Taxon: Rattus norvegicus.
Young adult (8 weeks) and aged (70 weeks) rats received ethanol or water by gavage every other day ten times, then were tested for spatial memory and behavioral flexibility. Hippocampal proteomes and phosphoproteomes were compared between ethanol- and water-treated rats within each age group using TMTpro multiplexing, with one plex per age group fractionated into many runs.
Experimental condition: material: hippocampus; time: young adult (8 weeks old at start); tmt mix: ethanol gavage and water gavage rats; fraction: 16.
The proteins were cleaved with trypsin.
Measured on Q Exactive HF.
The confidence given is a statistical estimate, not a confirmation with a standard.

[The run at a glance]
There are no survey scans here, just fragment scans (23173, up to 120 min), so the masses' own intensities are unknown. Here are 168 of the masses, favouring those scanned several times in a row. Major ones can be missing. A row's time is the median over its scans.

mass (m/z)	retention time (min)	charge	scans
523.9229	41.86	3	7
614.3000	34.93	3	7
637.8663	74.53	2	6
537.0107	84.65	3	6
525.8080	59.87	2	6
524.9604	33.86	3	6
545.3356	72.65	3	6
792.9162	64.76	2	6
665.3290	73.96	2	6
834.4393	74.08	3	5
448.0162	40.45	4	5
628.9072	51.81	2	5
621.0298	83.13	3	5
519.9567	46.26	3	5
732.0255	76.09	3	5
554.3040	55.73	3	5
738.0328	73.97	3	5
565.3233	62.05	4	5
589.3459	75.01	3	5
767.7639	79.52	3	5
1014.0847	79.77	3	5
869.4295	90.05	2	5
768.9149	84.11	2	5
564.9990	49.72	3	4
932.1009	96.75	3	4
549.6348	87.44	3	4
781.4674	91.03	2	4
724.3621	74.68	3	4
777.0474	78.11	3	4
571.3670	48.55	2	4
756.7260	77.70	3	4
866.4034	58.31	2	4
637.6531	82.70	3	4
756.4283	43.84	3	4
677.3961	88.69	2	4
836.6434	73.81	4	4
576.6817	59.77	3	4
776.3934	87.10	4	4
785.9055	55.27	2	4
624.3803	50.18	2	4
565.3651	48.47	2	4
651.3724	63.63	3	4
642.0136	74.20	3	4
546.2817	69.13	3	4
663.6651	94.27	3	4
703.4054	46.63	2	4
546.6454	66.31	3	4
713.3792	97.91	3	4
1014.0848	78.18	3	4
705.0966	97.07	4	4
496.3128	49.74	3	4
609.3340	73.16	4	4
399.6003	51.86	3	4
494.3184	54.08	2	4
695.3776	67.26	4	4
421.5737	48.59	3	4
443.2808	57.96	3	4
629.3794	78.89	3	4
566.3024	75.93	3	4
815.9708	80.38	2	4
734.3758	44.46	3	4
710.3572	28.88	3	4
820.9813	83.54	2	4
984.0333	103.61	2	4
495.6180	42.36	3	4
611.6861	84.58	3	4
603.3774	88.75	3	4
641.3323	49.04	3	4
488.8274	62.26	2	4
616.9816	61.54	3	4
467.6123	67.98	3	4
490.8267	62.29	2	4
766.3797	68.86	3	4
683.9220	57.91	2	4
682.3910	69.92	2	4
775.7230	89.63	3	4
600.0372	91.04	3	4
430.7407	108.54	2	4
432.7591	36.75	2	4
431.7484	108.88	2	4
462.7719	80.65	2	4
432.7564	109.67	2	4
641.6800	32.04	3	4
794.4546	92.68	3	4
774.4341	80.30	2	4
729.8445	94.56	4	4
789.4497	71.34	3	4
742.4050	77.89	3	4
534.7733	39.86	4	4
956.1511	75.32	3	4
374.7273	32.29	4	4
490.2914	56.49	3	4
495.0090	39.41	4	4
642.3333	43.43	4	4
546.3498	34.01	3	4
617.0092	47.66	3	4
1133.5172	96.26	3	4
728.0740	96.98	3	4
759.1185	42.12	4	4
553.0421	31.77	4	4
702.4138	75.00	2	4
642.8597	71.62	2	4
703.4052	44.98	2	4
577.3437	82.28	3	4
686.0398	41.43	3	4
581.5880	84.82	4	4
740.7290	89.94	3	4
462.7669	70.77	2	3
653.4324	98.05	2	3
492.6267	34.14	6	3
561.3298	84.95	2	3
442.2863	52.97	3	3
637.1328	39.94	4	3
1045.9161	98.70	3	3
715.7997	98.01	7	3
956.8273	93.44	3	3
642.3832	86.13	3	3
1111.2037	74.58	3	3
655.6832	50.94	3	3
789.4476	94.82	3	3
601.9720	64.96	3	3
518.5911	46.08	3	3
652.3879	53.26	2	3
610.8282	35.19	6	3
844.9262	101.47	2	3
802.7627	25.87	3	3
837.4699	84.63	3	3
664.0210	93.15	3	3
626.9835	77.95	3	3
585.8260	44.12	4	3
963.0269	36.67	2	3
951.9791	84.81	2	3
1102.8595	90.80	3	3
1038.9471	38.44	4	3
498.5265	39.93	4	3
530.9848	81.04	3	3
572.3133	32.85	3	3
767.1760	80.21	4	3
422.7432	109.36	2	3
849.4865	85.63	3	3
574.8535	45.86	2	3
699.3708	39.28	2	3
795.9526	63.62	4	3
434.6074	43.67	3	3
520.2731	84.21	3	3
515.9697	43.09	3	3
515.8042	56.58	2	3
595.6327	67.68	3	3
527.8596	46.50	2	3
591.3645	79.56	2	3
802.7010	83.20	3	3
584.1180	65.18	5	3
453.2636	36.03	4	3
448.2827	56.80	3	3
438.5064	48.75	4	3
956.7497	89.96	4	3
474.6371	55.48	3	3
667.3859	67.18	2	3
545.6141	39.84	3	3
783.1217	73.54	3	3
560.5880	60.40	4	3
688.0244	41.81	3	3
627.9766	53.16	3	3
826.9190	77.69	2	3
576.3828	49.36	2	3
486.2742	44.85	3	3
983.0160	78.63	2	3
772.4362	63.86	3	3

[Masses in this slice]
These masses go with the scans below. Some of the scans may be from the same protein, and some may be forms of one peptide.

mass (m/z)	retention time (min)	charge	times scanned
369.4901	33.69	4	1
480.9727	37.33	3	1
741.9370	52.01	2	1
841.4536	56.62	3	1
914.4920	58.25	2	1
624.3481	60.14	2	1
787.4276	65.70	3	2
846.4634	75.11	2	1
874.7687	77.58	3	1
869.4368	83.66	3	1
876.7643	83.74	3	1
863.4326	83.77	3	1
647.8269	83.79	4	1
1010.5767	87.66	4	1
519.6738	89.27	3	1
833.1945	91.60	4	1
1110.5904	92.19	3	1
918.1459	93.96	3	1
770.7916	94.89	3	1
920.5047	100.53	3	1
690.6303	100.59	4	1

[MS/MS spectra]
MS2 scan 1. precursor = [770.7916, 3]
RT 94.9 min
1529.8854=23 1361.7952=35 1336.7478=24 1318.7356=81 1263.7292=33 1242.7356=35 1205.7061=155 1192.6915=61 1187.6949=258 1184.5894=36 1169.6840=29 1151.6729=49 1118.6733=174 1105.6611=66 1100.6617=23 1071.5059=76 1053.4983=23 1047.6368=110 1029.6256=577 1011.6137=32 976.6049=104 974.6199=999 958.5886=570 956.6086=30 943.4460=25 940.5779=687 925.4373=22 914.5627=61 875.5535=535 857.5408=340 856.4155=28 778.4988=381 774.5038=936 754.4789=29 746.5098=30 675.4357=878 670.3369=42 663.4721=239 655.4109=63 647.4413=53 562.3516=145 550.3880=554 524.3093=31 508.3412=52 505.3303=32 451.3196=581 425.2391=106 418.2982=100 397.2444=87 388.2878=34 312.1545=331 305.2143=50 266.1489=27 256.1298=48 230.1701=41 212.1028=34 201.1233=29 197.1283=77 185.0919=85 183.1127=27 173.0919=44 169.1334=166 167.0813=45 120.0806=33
Interpretation: [+304.2071]-ISGLVTTAASMPVDIVK[+304.2071] 0.99
Peak annotations: y1 = 451.32, y2 = 550.39, y3 = 663.47, y4 = 778.50, y6 = 974.62, y7 = 1105.66, y8 = 1192.69, y9 = 1263.73, b1 = 418.30, b2 = 505.33, b3 = 562.35, b4 = 675.44, b5 = 774.50, b6 = 875.55, b7 = 976.60, b8 = 1047.64, b9 = 1118.67, b10 = 1205.71, b11 = 1336.75, y6-H2O = 956.61, b6-H2O = 857.54, b7-H2O = 958.59, b8-H2O = 1029.63, b9-H2O = 1100.66, b10-H2O = 1187.69, b11-H2O = 1318.74, a4 = 647.44, a5 = 746.51, int PV-CO = 169.13, int TA = 173.09, int VT-H2O = 183.11, int PV = 197.13, int VT = 201.12, int PVD = 312.15, int PVDI = 425.24, int PVDIV = 524.31, whole tag = 305.21

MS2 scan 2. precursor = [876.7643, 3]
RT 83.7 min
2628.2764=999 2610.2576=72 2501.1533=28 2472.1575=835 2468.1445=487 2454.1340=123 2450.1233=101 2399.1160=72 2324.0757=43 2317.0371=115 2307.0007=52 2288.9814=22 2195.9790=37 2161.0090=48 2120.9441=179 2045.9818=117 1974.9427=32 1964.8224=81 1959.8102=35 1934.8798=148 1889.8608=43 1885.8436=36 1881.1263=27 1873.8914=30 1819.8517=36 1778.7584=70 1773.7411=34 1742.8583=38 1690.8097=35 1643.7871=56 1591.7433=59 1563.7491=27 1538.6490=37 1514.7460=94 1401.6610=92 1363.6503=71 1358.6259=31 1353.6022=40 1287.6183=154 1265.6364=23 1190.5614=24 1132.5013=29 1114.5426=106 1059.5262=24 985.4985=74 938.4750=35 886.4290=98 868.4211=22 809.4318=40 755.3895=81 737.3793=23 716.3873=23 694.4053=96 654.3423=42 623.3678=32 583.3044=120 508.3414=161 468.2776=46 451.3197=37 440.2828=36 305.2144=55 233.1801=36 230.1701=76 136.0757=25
Interpretation: not identified

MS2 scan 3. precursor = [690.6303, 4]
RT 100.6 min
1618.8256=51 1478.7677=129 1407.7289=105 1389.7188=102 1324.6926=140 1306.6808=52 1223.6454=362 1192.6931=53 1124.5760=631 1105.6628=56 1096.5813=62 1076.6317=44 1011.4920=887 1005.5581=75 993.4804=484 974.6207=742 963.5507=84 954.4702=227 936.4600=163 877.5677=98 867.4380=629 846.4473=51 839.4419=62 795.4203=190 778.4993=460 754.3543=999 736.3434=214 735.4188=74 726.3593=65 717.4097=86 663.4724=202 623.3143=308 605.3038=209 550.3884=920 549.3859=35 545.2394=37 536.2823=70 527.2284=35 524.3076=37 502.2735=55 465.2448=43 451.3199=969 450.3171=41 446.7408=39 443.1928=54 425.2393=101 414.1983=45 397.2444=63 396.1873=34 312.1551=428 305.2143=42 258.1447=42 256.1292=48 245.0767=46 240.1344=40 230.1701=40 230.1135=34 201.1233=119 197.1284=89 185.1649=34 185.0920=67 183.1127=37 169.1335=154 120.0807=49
Relative to scan 1, this peptide measures about 449.14 Da heavier. The peaks in common include scan 1's y1, y2, y3, y4, y6, y7 and y8. Shifted by that mass: scan 1's b1 to 867.44 (b5 here), b2 to 954.47 (b6 here), b3 to 1011.49 (b7 here), b4 to 1124.58 (b8 here), b5 to 1223.65 (b9 here).
Interpretation: [+304.2071]-C[+57.0215]ASMISGLVTTAASMPVDIVK[+304.2071] 0.99
Peak annotations: y1 = 451.32, y2 = 550.39, y3 = 663.47, y4 = 778.50, y5 = 877.57, y6 = 974.62, y7 = 1105.66, y8 = 1192.69, b1 = 465.24, b2 = 536.28, b3 = 623.31, b4 = 754.35, b5 = 867.44, b6 = 954.47, b7 = 1011.49, b8 = 1124.58, b9 = 1223.65, b10 = 1324.69, b3-H2O = 605.30, b4-H2O = 736.34, b6-H2O = 936.46, b7-H2O = 993.48, b10-H2O = 1306.68, b11-H2O = 1407.73, b12-H2O = 1478.77, a4 = 726.36, a5 = 839.44, a8 = 1096.58, int PV-CO = 169.13, int IS-H2O = 183.11, int PV = 197.13, int IS = 201.12, int AAS = 230.11, int ISG-H2O = 240.13, int ISG = 258.14, int PVD = 312.16, int PVDI = 425.24, int MPVD = 443.19, int PVDIV = 524.31, whole tag = 305.21

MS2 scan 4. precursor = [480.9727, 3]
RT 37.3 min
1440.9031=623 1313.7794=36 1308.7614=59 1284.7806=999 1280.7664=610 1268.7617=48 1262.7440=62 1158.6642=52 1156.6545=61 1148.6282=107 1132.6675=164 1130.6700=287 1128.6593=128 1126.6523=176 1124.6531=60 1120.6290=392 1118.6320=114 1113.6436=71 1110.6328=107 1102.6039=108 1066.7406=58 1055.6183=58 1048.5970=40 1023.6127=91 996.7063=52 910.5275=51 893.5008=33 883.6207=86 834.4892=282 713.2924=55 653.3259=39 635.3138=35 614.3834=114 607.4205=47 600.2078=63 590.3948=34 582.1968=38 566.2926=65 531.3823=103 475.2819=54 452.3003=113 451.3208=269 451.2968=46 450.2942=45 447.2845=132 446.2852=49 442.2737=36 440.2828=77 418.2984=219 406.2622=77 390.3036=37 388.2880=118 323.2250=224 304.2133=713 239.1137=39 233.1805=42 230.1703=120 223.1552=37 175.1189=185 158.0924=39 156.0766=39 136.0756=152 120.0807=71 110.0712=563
Interpretation: [+304.2071]-LITSDK[+304.2071]R 0.95
Peak annotations: y1 = 175.12, y2 = 607.42, y2++ = 304.21, y5 = 910.53, y6 = 1023.61, b1 = 418.30, b2 = 531.38, b5 = 834.49, y1-NH3 = 158.09, y2-NH3 = 590.39, y5-NH3 = 893.50, a1 = 390.30, prec = 1440.90

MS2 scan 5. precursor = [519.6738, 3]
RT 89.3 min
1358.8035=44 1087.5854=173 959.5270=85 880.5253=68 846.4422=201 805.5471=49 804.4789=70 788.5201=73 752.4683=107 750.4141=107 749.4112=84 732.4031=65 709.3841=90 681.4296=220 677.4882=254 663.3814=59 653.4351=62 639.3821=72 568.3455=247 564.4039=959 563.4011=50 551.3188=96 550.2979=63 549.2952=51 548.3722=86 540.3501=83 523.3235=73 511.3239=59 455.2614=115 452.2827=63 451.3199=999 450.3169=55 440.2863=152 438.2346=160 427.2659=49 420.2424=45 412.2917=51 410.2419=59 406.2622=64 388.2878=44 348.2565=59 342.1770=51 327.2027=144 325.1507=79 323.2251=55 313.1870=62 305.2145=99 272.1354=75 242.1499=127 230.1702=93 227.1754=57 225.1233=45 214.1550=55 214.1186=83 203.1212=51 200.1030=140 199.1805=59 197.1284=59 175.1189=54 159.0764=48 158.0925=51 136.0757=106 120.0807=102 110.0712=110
Interpretation: LQGGVLLAQILK[+304.2071] 0.99
Peak annotations: y1 = 451.32, y2 = 564.40, y3 = 677.49, y4 = 805.55, b2 = 242.15, b5 = 455.26, b6 = 568.35, b7 = 681.43, b8 = 752.47, b9 = 880.53, y4-NH3 = 788.52, b2-NH3 = 225.12, b5-NH3 = 438.23, b6-NH3 = 551.32, a2 = 214.16, a5 = 427.27, a6 = 540.35, a7 = 653.44, int LL-CO = 199.18, int AQ = 200.10, int GGV = 214.12, int LL = 227.18, int LAQ = 313.19, int GGVL = 327.20, int QGGV = 342.18, whole tag = 305.21

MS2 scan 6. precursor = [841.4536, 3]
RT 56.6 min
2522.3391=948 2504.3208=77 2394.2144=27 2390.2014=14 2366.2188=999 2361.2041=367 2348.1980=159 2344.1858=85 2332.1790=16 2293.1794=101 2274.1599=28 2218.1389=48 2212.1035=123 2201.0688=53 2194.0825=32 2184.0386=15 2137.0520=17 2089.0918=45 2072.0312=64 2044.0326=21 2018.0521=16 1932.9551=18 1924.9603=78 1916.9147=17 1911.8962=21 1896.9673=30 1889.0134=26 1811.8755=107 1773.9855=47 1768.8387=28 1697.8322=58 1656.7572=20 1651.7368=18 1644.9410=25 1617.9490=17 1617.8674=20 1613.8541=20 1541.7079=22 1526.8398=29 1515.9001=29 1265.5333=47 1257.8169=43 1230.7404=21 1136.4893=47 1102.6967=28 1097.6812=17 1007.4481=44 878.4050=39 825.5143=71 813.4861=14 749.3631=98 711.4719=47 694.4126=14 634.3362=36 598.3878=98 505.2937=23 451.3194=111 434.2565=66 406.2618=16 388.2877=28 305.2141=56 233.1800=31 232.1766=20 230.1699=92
Interpretation: [+304.2071]-EAEDEEEEK[+304.2071]NLFK[+304.2071] 0.99
Peak annotations: y1 = 451.32, y2 = 598.39, y3 = 711.47, y4 = 825.51, y5 = 1257.82, y7 = 1515.90, y8 = 1644.94, y9 = 1773.99, y10 = 1889.01, y11 = 2018.05, y12 = 2089.09, b1 = 434.26, b2 = 505.29, b3 = 634.34, b4 = 749.36, b5 = 878.41, b6 = 1007.45, b7 = 1136.49, b8 = 1265.53, b9 = 1697.83, b10 = 1811.88, b11 = 1924.96, b12 = 2072.03, a1 = 406.26, a11 = 1896.97, a12 = 2044.03, prec = 2522.34, whole tag = 305.21

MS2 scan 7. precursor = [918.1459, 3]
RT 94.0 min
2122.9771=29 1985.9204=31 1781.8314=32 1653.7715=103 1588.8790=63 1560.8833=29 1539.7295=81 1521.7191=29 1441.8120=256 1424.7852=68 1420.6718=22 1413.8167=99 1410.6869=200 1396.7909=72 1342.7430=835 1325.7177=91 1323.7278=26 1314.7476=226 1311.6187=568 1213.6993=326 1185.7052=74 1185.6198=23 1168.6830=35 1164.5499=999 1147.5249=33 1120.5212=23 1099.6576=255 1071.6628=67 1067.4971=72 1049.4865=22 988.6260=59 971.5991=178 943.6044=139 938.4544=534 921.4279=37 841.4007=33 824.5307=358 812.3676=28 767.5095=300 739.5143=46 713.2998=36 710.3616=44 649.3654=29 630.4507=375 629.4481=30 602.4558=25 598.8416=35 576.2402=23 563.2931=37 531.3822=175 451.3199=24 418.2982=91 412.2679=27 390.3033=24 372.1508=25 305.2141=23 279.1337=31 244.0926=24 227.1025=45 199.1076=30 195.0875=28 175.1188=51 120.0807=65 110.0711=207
Interpretation: [+304.2071]-ILVHGFQNEVFPEPMFTWTR 0.99
Peak annotations: y1 = 175.12, y4 = 563.29, y5 = 710.36, y6 = 841.40, y7 = 938.45, y8 = 1067.50, y9 = 1164.55, y10 = 1311.62, y11 = 1410.69, y12 = 1539.73, y13 = 1653.77, y14 = 1781.83, y16 = 1985.92, y17 = 2122.98, b1 = 418.30, b2 = 531.38, b3 = 630.45, b4 = 767.51, b5 = 824.53, b6 = 971.60, b7 = 1099.66, b8 = 1213.70, b9 = 1342.74, b10 = 1441.81, b11 = 1588.88, y7-NH3 = 921.43, y8-H2O = 1049.49, y9-NH3 = 1147.52, y12-H2O = 1521.72, b8-NH3++ = 598.84, b9-NH3 = 1325.72, b10-NH3 = 1424.79, a1 = 390.30, a3 = 602.46, a4 = 739.51, a6 = 943.60, a7 = 1071.66, a8 = 1185.71, a9 = 1314.75, a10 = 1413.82, a11 = 1560.88, int HG = 195.09, int PE-CO = 199.11, int PE = 227.10, int NE = 244.09, int QNE = 372.15, immonium H = 110.07, immonium F = 120.08, whole tag = 305.21

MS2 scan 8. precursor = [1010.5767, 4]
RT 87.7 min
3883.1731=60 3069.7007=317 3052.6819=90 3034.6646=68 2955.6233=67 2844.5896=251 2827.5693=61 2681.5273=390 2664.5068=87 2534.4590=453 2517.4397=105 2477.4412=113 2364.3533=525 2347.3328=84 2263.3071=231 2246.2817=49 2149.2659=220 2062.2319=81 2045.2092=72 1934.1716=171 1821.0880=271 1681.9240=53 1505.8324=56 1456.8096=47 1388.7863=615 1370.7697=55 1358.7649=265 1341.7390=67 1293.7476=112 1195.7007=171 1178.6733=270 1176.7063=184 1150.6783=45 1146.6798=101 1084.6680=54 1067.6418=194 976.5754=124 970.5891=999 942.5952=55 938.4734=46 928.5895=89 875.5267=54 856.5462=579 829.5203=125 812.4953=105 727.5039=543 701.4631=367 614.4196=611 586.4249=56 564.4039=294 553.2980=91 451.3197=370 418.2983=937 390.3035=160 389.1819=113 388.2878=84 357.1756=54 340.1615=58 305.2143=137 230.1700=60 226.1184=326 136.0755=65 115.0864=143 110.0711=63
Interpretation: [+304.2071]-IPVIENPQYFGITNSQLK[+304.2071]PDTFVQHIK[+304.2071] 0.99
Peak annotations: y1 = 451.32, y2 = 564.40, y3 = 701.46, y4 = 829.52, y5 = 928.59, y7 = 1176.71, y9 = 1388.79, y10 = 1821.09, y11 = 1934.17, y12 = 2062.23, y13 = 2149.27, y14 = 2263.31, y15 = 2364.35, y16 = 2477.44, y17 = 2534.46, y18 = 2681.53, y19 = 2844.59, y21 = 3069.70, b1 = 418.30, b3 = 614.42, b4 = 727.50, b5 = 856.55, b6 = 970.59, b7 = 1067.64, b8 = 1195.70, b9 = 1358.76, b10 = 1505.83, y4-NH3 = 812.50, y9-H2O = 1370.77, y12-NH3 = 2045.21, y14-NH3 = 2246.28, y15-NH3 = 2347.33, y17-NH3 = 2517.44, y18-NH3 = 2664.51, y19-NH3 = 2827.57, y20-NH3 = 2955.62, y21-NH3 = 3052.68, b8-NH3 = 1178.67, b9-NH3 = 1341.74, a1 = 390.30, a3 = 586.42, a6 = 942.60, int PQ = 226.12, int NPQ = 340.16, int IEN = 357.18, int PQY = 389.18, int PVIEN = 553.30, immonium H = 110.07, immonium Y = 136.08, whole tag = 305.21

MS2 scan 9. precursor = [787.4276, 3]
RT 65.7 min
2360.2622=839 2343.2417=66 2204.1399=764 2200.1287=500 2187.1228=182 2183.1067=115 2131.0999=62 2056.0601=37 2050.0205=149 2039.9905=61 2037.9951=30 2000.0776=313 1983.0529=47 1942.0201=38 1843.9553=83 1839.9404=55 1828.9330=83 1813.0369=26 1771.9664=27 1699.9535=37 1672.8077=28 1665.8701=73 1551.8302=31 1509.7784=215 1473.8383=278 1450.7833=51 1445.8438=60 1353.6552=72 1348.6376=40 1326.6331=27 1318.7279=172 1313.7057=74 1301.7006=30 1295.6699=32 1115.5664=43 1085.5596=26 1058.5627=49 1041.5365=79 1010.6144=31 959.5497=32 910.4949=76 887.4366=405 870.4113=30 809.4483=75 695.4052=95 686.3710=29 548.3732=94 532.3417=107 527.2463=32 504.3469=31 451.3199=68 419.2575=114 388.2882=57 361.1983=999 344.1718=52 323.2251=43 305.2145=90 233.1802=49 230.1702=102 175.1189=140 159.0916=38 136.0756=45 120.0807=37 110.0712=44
Interpretation: [+304.2071]-NLYNTMK[+304.2071]PSNLDWR 0.99
Peak annotations: y1 = 175.12, y2 = 361.20, y7 = 887.44, y9 = 1450.78, y10 = 1551.83, y11 = 1665.87, y12 = 1828.93, y13 = 1942.02, b1 = 419.26, b2 = 532.34, b3 = 695.41, b4 = 809.45, b5 = 910.49, b6 = 1041.54, b7 = 1473.84, b10 = 1771.97, b12 = 2000.08, y2-NH3 = 344.17, y7-NH3 = 870.41, b12-NH3 = 1983.05, a2 = 504.35, a7 = 1445.84, prec = 2360.26, int PSNLD = 527.25, immonium Y = 136.08, immonium W = 159.09, whole tag = 305.21

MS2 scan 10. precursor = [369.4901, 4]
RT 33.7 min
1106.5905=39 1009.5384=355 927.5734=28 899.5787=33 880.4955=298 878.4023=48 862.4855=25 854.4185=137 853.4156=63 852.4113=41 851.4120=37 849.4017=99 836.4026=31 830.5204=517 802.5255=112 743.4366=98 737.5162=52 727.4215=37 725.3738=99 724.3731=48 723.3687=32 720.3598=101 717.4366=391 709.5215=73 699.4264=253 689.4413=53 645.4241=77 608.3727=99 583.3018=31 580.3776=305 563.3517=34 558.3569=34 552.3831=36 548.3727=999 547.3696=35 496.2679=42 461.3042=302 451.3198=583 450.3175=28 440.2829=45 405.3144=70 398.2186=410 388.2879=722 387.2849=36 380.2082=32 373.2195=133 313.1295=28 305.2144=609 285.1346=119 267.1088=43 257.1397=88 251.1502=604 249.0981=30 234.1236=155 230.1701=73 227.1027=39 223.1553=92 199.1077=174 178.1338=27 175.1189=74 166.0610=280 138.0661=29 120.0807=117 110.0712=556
Interpretation: IHFK[+304.2071]PPK[+304.2071] 0.98
Peak annotations: y1 = 451.32, y2 = 548.37, y3 = 645.42, b2 = 251.15, b3 = 398.22, b4 = 830.52, b5 = 927.57, b3-H2O = 380.21, a2 = 223.16, a4 = 802.53, a5 = 899.58, int HFK[+304.2071] = 717.44, immonium H = 110.07, immonium F = 120.08, whole tag = 305.21

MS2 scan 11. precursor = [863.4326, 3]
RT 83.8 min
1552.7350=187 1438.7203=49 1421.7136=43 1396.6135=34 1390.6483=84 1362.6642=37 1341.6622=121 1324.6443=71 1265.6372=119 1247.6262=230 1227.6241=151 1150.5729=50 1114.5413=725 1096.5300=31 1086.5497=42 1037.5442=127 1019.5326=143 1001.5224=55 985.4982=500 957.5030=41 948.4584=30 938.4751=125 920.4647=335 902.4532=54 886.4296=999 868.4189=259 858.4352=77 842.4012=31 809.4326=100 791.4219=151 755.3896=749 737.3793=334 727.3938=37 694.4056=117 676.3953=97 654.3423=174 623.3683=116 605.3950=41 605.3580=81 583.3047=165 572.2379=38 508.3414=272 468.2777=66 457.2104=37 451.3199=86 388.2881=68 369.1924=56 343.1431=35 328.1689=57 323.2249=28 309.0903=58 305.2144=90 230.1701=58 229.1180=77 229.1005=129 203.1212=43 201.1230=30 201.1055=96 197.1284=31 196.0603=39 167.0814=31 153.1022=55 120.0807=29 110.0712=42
Interpretation: unassigned

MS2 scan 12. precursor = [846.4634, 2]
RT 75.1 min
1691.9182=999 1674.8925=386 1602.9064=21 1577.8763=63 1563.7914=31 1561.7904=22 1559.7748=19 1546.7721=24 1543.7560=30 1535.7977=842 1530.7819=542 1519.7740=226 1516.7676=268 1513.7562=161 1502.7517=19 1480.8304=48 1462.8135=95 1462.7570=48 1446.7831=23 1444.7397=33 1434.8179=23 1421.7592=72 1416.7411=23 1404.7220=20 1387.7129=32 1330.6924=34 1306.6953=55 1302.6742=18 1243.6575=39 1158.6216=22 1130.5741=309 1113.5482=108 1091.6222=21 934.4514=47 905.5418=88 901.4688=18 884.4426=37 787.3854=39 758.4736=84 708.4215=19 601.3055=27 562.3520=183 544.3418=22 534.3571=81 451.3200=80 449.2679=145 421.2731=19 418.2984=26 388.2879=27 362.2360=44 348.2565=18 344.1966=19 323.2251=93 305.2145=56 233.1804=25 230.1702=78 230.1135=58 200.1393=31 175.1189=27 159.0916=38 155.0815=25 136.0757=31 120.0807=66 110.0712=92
Interpretation: [+304.2071]-GSIPVFWSQRPN 0.99
Peak annotations: y2 = 230.11, y5 = 601.31, y6 = 787.39, y7 = 934.45, y9 = 1130.57, y10 = 1243.66, y11 = 1330.69, b1 = 362.24, b2 = 449.27, b3 = 562.35, b5 = 758.47, b6 = 905.54, b7 = 1091.62, b10 = 1462.81, y9-NH3 = 1113.55, b3-H2O = 544.34, a2 = 421.27, a3 = 534.36, a10 = 1434.82, prec = 1691.92, int PVF = 344.20, immonium F = 120.08, immonium W = 159.09, whole tag = 305.21

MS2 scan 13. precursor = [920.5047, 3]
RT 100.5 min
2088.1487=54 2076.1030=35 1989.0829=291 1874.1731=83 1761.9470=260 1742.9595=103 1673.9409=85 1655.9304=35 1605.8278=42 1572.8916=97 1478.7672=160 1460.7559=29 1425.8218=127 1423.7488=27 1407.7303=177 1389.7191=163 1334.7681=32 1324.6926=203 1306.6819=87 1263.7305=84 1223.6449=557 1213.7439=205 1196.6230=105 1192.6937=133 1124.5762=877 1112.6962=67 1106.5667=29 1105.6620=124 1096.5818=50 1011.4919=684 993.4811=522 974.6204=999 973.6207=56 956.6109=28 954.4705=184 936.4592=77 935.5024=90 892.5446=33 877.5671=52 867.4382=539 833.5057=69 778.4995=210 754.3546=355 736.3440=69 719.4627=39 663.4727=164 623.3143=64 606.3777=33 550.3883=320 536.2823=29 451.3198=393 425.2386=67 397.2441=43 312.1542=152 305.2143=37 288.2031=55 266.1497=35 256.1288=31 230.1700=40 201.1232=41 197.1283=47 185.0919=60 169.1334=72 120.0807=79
The same neutral mass as scan 3, at another charge and at about the same time. The peaks in common include scan 3's y1, y2, y3, y4, y5, y6, y7 and y8.
Interpretation: [+304.2071]-C[+57.0215]ASMISGLVTTAASMPVDIVK[+304.2071] 0.99
Peak annotations: y1 = 451.32, y2 = 550.39, y3 = 663.47, y4 = 778.50, y5 = 877.57, y6 = 974.62, y7 = 1105.66, y8 = 1192.69, y9 = 1263.73, y10 = 1334.77, b2 = 536.28, b3 = 623.31, b4 = 754.35, b5 = 867.44, b6 = 954.47, b7 = 1011.49, b8 = 1124.58, b9 = 1223.64, b10 = 1324.69, y6-H2O = 956.61, b4-H2O = 736.34, b6-H2O = 936.46, b7-H2O = 993.48, b8-H2O = 1106.57, b10-H2O = 1306.68, b11-H2O = 1407.73, b12-H2O = 1478.77, a8 = 1096.58, int PV-CO = 169.13, int PV = 197.13, int IS = 201.12, int PVD = 312.15, int PVDI = 425.24, whole tag = 305.21

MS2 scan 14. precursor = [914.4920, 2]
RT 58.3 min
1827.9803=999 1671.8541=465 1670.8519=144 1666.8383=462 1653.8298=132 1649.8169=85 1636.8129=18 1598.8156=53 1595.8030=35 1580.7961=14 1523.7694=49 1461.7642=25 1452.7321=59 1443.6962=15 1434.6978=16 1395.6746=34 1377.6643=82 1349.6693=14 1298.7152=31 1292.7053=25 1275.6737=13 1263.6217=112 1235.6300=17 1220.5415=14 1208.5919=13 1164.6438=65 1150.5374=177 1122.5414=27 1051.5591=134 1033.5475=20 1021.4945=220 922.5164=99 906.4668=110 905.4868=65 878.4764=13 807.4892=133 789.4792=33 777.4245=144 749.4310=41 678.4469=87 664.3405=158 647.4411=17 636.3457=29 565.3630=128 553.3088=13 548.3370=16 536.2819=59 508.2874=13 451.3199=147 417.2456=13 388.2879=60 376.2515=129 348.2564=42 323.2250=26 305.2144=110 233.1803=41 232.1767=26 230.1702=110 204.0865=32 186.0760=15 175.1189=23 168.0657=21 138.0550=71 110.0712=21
Interpretation: [+304.2071]-AC[+57.0215]QIEDELNK[+304.2071] 0.99
Peak annotations: y1 = 451.32, y2 = 565.36, y3 = 678.45, y4 = 807.49, y5 = 922.52, y6 = 1051.56, y7 = 1164.64, y8 = 1292.71, y9 = 1452.73, b1 = 376.25, b2 = 536.28, b3 = 664.34, b4 = 777.42, b5 = 906.47, b6 = 1021.49, b7 = 1150.54, b8 = 1263.62, b9 = 1377.66, y2-NH3 = 548.34, y4-H2O = 789.48, y6-H2O = 1033.55, y8-NH3 = 1275.67, a1 = 348.26, a2 = 508.29, a3 = 636.35, a4 = 749.43, a5 = 878.48, a7 = 1122.54, a8 = 1235.63, a9 = 1349.67, prec-H2O++ = 905.49, prec = 1827.98, whole tag = 305.21

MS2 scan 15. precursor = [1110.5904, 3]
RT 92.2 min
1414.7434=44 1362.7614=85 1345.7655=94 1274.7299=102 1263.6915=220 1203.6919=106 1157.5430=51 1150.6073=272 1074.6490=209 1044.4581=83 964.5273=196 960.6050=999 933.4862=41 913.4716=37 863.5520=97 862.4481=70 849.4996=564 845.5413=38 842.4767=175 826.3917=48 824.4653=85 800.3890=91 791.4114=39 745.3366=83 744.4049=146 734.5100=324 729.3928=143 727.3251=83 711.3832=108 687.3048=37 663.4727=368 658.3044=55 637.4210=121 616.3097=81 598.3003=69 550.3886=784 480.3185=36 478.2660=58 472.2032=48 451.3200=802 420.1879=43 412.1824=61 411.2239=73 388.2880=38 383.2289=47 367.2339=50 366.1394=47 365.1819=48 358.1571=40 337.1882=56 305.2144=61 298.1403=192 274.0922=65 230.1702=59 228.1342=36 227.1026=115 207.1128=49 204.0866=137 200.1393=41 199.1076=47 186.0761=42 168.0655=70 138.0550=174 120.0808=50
Interpretation: SFQGPVLIGSSQGGVNIEDVAAENPEAIVK[+304.2071] 0.99
Peak annotations: y1 = 451.32, y2 = 550.39, y3 = 663.47, y4 = 734.51, y5 = 863.55, y6 = 960.61, y7 = 1074.65, y8 = 1203.69, y9 = 1274.73, y10 = 1345.77, b4 = 420.19, b6 = 616.31, b7 = 729.39, b8 = 842.48, b15 = 1414.74, y5-H2O = 845.54, b6-H2O = 598.30, b7-H2O = 711.38, b8-H2O = 824.47, a2 = 207.11, int PE-CO = 199.11, int NI-CO = 200.14, int PE = 227.10, int NI = 228.13, int PEA = 298.14, int GPVL = 367.23, int PEAI = 411.22, int AENP = 412.18, int NIED = 472.20, int PVLIG = 480.32, immonium F = 120.08, whole tag = 305.21

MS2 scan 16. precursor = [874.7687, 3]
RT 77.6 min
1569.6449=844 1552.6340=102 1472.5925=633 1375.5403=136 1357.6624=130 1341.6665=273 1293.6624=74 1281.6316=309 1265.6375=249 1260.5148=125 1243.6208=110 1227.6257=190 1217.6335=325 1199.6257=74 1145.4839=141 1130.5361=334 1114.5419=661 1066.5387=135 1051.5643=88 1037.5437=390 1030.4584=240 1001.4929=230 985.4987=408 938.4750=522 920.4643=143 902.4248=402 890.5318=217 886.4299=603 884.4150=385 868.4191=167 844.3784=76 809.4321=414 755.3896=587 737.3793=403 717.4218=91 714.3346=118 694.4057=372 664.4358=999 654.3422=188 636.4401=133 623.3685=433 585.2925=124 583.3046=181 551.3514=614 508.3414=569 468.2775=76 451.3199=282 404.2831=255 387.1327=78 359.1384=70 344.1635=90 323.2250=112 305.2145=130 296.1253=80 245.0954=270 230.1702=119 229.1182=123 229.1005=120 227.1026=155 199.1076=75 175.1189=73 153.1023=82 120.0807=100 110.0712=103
Interpretation: [+304.2071]-YDATMVEINPM[+15.9949]VEDADGK[+304.2071] 0.90; or [+304.2071]-YDATM[+15.9949]VEINPMVEDADGK[+304.2071] 0.05
Peak annotations, taking the likeliest candidate: y1 = 451.32, y2 = 508.34, y3 = 623.37, y4 = 694.41, y5 = 809.43, y6 = 938.48, y7 = 1037.54, y9 = 1281.63, b1 = 468.28, b2 = 583.30, b3 = 654.34, b4 = 755.39, b5 = 886.43, b6 = 985.50, b7 = 1114.54, b8 = 1227.63, b9 = 1341.67, y6-H2O = 920.46, y9-CH4SO = 1217.63, b4-H2O = 737.38, b5-H2O = 868.42, a8 = 1199.63, int VE = 229.12, int PM[+15.9949] = 245.10, int PM[+15.9949]V = 344.16, int NPM[+15.9949] = 359.14, whole tag = 305.21

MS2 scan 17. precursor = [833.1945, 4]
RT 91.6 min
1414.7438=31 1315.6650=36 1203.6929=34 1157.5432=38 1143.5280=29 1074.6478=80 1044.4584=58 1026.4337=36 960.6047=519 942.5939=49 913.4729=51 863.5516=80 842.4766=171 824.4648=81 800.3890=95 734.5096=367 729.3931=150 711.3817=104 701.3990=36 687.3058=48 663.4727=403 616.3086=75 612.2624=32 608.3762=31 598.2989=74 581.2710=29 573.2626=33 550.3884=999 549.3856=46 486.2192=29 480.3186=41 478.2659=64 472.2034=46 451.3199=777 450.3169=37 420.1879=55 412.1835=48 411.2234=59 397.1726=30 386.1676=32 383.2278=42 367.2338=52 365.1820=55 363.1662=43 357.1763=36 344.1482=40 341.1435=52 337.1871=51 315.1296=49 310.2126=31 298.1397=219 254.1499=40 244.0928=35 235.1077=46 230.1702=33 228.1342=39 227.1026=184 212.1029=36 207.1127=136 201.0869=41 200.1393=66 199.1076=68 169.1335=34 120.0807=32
The same neutral mass as scan 15, at another charge. Shared peaks include that scan's y1, y2, y3, y4, y5, y6, y7 and y8.
Interpretation: SFQGPVLIGSSQGGVNIEDVAAENPEAIVK[+304.2071] 0.99
Peak annotations: y1 = 451.32, y2 = 550.39, y3 = 663.47, y4 = 734.51, y5 = 863.55, y6 = 960.60, y7 = 1074.65, y8 = 1203.69, b2 = 235.11, b3 = 363.17, b4 = 420.19, b6 = 616.31, b7 = 729.39, b8 = 842.48, b14 = 1315.67, b15 = 1414.74, y6-H2O = 942.59, b6-H2O = 598.30, b7-H2O = 711.38, b8-H2O = 824.46, a2 = 207.11, a7 = 701.40, int PE-CO = 199.11, int NI-CO = 200.14, int AE = 201.09, int NP = 212.10, int PE = 227.10, int NI = 228.13, int EN = 244.09, int GPV = 254.15, int PEA = 298.14, int PVL = 310.21, int AEN = 315.13, int ENP = 341.14, int EDV = 344.15, int NIE = 357.18, int GPVL = 367.23, int AAEN = 386.17, int PEAI = 411.22, int AENP = 412.18, int NIED = 472.20, int PVLIG = 480.32, immonium F = 120.08

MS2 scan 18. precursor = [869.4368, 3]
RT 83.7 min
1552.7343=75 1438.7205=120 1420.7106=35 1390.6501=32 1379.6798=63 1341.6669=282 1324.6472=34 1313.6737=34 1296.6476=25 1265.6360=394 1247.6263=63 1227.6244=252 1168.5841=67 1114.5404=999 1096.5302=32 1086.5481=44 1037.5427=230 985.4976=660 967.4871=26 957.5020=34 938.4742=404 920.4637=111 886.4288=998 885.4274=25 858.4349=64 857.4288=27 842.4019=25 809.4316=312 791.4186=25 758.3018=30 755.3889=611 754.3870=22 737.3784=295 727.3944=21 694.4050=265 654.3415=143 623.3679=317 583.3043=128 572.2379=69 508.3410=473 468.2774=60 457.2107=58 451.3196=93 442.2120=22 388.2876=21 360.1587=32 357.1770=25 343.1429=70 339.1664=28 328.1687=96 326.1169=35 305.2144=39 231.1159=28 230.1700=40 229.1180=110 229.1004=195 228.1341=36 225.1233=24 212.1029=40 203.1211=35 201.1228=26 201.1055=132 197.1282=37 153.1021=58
Compared with scan 16, this peptide measures about 16.00 Da lighter. Shared peaks include scan 16's b9, y1, y2, y3, y4, y5, y6 and y7. Moved by the same mass: that scan's y9 to 1265.64.
Interpretation: [+304.2071]-YDATMVEINPMVEDADGK[+304.2071] 0.99
Peak annotations: y1 = 451.32, y2 = 508.34, y3 = 623.37, y4 = 694.41, y5 = 809.43, y6 = 938.47, y7 = 1037.54, y8 = 1168.58, y9 = 1265.64, y10 = 1379.68, b1 = 468.28, b2 = 583.30, b3 = 654.34, b4 = 755.39, b5 = 886.43, b6 = 985.50, b7 = 1114.54, b8 = 1227.62, b9 = 1341.67, b10 = 1438.72, y5-H2O = 791.42, y6-H2O = 920.46, y9-H2O = 1247.63, b4-H2O = 737.38, b6-H2O = 967.49, b7-H2O = 1096.53, b9-NH3 = 1324.65, b10-H2O = 1420.71, b11-NH3 = 1552.73, a4 = 727.39, a5 = 858.43, a6 = 957.50, a7 = 1086.55, a9 = 1313.67, int PM-CO = 201.11, int VE-CO = 201.12, int MV-CO = 203.12, int NP = 212.10, int IN = 228.13, int PM = 229.10, int VE = 229.12, int MV = 231.12, int PMV = 328.17, int EIN-H2O = 339.17, int NPM = 343.14, int EIN = 357.18, int MVE = 360.16, int NPMV = 442.21, int PMVE = 457.21, int PMVED = 572.24, whole tag = 305.21

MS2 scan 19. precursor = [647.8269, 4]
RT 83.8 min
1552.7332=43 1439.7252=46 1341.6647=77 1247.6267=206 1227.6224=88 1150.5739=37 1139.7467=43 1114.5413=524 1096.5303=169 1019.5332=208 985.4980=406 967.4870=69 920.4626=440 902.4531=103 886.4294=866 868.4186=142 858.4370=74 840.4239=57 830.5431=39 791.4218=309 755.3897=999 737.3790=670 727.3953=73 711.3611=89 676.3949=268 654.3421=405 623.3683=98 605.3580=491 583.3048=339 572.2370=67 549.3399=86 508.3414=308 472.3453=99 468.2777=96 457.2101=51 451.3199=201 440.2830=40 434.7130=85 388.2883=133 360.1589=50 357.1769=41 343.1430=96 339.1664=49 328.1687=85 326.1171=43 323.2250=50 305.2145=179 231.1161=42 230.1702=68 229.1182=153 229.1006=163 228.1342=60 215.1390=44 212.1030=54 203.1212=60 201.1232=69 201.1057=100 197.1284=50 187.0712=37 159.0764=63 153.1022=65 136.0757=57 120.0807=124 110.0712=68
Compared with scan 18, the neutral mass is about 18.01 Da lighter. Shared peaks include that scan's b4, b5, b6, b7, b8, b9, y1 and y2. Moved by the same mass: that scan's y3 to 605.36, y4 to 676.39, y5 to 791.42, y6 to 920.46, y7 to 1019.53.
Interpretation: [+304.2071]-YDATMVEINPMVEDAD[-18.0106]GK[+304.2071] 0.85
Peak annotations: y1 = 451.32, y2 = 508.34, y3 = 605.36, y4 = 676.39, y5 = 791.42, y6 = 920.46, y7 = 1019.53, y8 = 1150.57, y9 = 1247.63, b1 = 468.28, b2 = 583.30, b3 = 654.34, b4 = 755.39, b5 = 886.43, b6 = 985.50, b7 = 1114.54, b8 = 1227.62, b9 = 1341.66, y6-H2O = 902.45, b4-H2O = 737.38, b5-H2O = 868.42, b6-H2O = 967.49, b7-H2O = 1096.53, b11-NH3 = 1552.73, a1 = 440.28, a4 = 727.40, a5 = 858.44, int DA-CO = 159.08, int DA = 187.07, int PM-CO = 201.11, int VE-CO = 201.12, int MV-CO = 203.12, int NP = 212.10, int IN = 228.13, int PM = 229.10, int VE = 229.12, int MV = 231.12, int PMV = 328.17, int EIN-H2O = 339.17, int NPM = 343.14, int EIN = 357.18, int MVE = 360.16, int PMVE = 457.21, int PMVED = 572.24, immonium Y = 136.08, whole tag = 305.21

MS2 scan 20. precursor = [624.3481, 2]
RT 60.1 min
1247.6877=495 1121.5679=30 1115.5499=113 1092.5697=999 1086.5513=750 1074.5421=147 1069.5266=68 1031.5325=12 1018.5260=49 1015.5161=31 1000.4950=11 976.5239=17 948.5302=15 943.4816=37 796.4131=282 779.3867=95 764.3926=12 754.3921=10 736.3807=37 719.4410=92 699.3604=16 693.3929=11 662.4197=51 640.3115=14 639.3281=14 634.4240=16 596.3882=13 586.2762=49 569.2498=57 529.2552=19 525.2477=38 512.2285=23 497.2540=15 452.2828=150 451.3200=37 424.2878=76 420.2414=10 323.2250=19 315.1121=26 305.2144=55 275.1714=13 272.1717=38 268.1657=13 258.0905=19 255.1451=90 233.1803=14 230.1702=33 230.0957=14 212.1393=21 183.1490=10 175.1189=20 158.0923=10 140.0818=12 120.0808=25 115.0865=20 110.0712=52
Interpretation: [+304.2071]-FPLGPC[+57.0215]PR 0.99
Peak annotations: y1 = 175.12, y2 = 272.17, y4 = 529.26, y5 = 586.28, y6 = 699.36, y7 = 796.41, b1 = 452.28, b3 = 662.42, b4 = 719.44, b6 = 976.52, y1-NH3 = 158.09, y2-NH3 = 255.15, y4-NH3 = 512.23, y5-NH3 = 569.25, y7-NH3 = 779.39, a1 = 424.29, a3 = 634.42, a6 = 948.53, prec = 1247.69, int PLG = 268.17, int GPC[+57.0215] = 315.11, int PLGPC[+57.0215] = 525.25, immonium F = 120.08, whole tag = 305.21

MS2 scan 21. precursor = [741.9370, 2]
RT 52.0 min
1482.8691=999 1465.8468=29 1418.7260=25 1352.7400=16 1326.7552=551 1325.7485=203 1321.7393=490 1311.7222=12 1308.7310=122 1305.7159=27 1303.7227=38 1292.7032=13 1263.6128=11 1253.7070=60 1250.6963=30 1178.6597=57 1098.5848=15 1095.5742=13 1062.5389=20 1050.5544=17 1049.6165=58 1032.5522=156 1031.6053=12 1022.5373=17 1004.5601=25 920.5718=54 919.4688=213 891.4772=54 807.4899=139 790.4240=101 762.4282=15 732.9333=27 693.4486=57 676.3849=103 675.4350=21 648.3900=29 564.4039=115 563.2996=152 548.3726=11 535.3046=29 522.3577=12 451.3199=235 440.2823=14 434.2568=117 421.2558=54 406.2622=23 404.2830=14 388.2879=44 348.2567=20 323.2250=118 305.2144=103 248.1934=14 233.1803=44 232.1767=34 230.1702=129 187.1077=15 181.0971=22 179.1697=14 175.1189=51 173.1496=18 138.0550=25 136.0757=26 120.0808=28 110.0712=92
Interpretation: [+304.2071]-EEINELK[+304.2071] 0.99
Peak annotations: y1 = 451.32, y2 = 564.40, y3 = 693.45, y4 = 807.49, y5 = 920.57, y6 = 1049.62, b1 = 434.26, b2 = 563.30, b3 = 676.38, b4 = 790.42, b5 = 919.47, b6 = 1032.55, y3-H2O = 675.44, y6-H2O = 1031.61, a1 = 406.26, a2 = 535.30, a3 = 648.39, a4 = 762.43, a5 = 891.48, a6 = 1004.56, prec-H2O++ = 732.93, prec = 1482.87, whole tag = 305.21

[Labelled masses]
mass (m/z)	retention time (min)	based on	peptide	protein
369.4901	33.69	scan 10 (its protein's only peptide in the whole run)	IHFK[+304.2071]PPK[+304.2071]	Mix23 (rests on one peptide)
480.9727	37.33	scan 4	[+304.2071]-LITSDK[+304.2071]R	Sucla2
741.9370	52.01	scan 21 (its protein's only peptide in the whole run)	[+304.2071]-EEINELK[+304.2071]	Ccdc141 (rests on one peptide)
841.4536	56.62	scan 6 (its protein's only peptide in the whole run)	[+304.2071]-EAEDEEEEK[+304.2071]NLFK[+304.2071]	Taco1 (rests on one peptide)
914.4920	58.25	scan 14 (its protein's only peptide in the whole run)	[+304.2071]-AC[+57.0215]QIEDELNK[+304.2071]	Slc6a15 (rests on one peptide)
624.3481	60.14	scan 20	[+304.2071]-FPLGPC[+57.0215]PR	Acp2
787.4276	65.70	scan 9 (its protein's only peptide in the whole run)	[+304.2071]-NLYNTMK[+304.2071]PSNLDWR	Shisa7 (rests on one peptide)
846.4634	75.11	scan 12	[+304.2071]-GSIPVFWSQRPN	Sacm1l
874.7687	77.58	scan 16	[+304.2071]-YDATMVEINPM[+15.9949]VEDADGK[+304.2071] (site uncertain)	Sucla2
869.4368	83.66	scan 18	[+304.2071]-YDATMVEINPMVEDADGK[+304.2071]	Sucla2
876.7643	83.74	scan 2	unknown	-
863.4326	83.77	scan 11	unknown	-
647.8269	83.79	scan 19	[+304.2071]-YDATMVEINPMVEDAD[-18.0106]GK[+304.2071]	Sucla2
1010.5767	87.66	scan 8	[+304.2071]-IPVIENPQYFGITNSQLK[+304.2071]PDTFVQHIK[+304.2071]	Ntrk2
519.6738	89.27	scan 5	LQGGVLLAQILK[+304.2071]	Acp2
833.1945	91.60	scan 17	SFQGPVLIGSSQGGVNIEDVAAENPEAIVK[+304.2071]	Sucla2
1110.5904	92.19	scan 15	SFQGPVLIGSSQGGVNIEDVAAENPEAIVK[+304.2071]	Sucla2
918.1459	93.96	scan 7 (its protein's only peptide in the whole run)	[+304.2071]-ILVHGFQNEVFPEPMFTWTR	Igsf21 (rests on one peptide)
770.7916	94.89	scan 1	[+304.2071]-ISGLVTTAASMPVDIVK[+304.2071]	Slc25a11
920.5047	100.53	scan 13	[+304.2071]-C[+57.0215]ASMISGLVTTAASMPVDIVK[+304.2071]	Slc25a11
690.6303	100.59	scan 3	[+304.2071]-C[+57.0215]ASMISGLVTTAASMPVDIVK[+304.2071]	Slc25a11

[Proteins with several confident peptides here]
- Scans 1, 3 and 13: 2 peptides of Mitochondrial 2-oxoglutarate/malate carrier protein (Slc25a11, A6HG73). These scans cover residues 224-244 of its 314 residues.
- Scans 4, 15, 16, 17, 18 and 19: 3 peptides of Succinate--CoA ligase [ADP-forming] subunit beta, mitochondrial (Sucla2, A0A8I6A1U8). These scans cover residues 178-207, 252-269 and 351-357 of its 451 residues.
- Scans 5 and 20: 2 peptides of Lysosomal acid phosphatase (Acp2, P20611). These scans cover residues 154-161 and 255-266 of its 423 residues.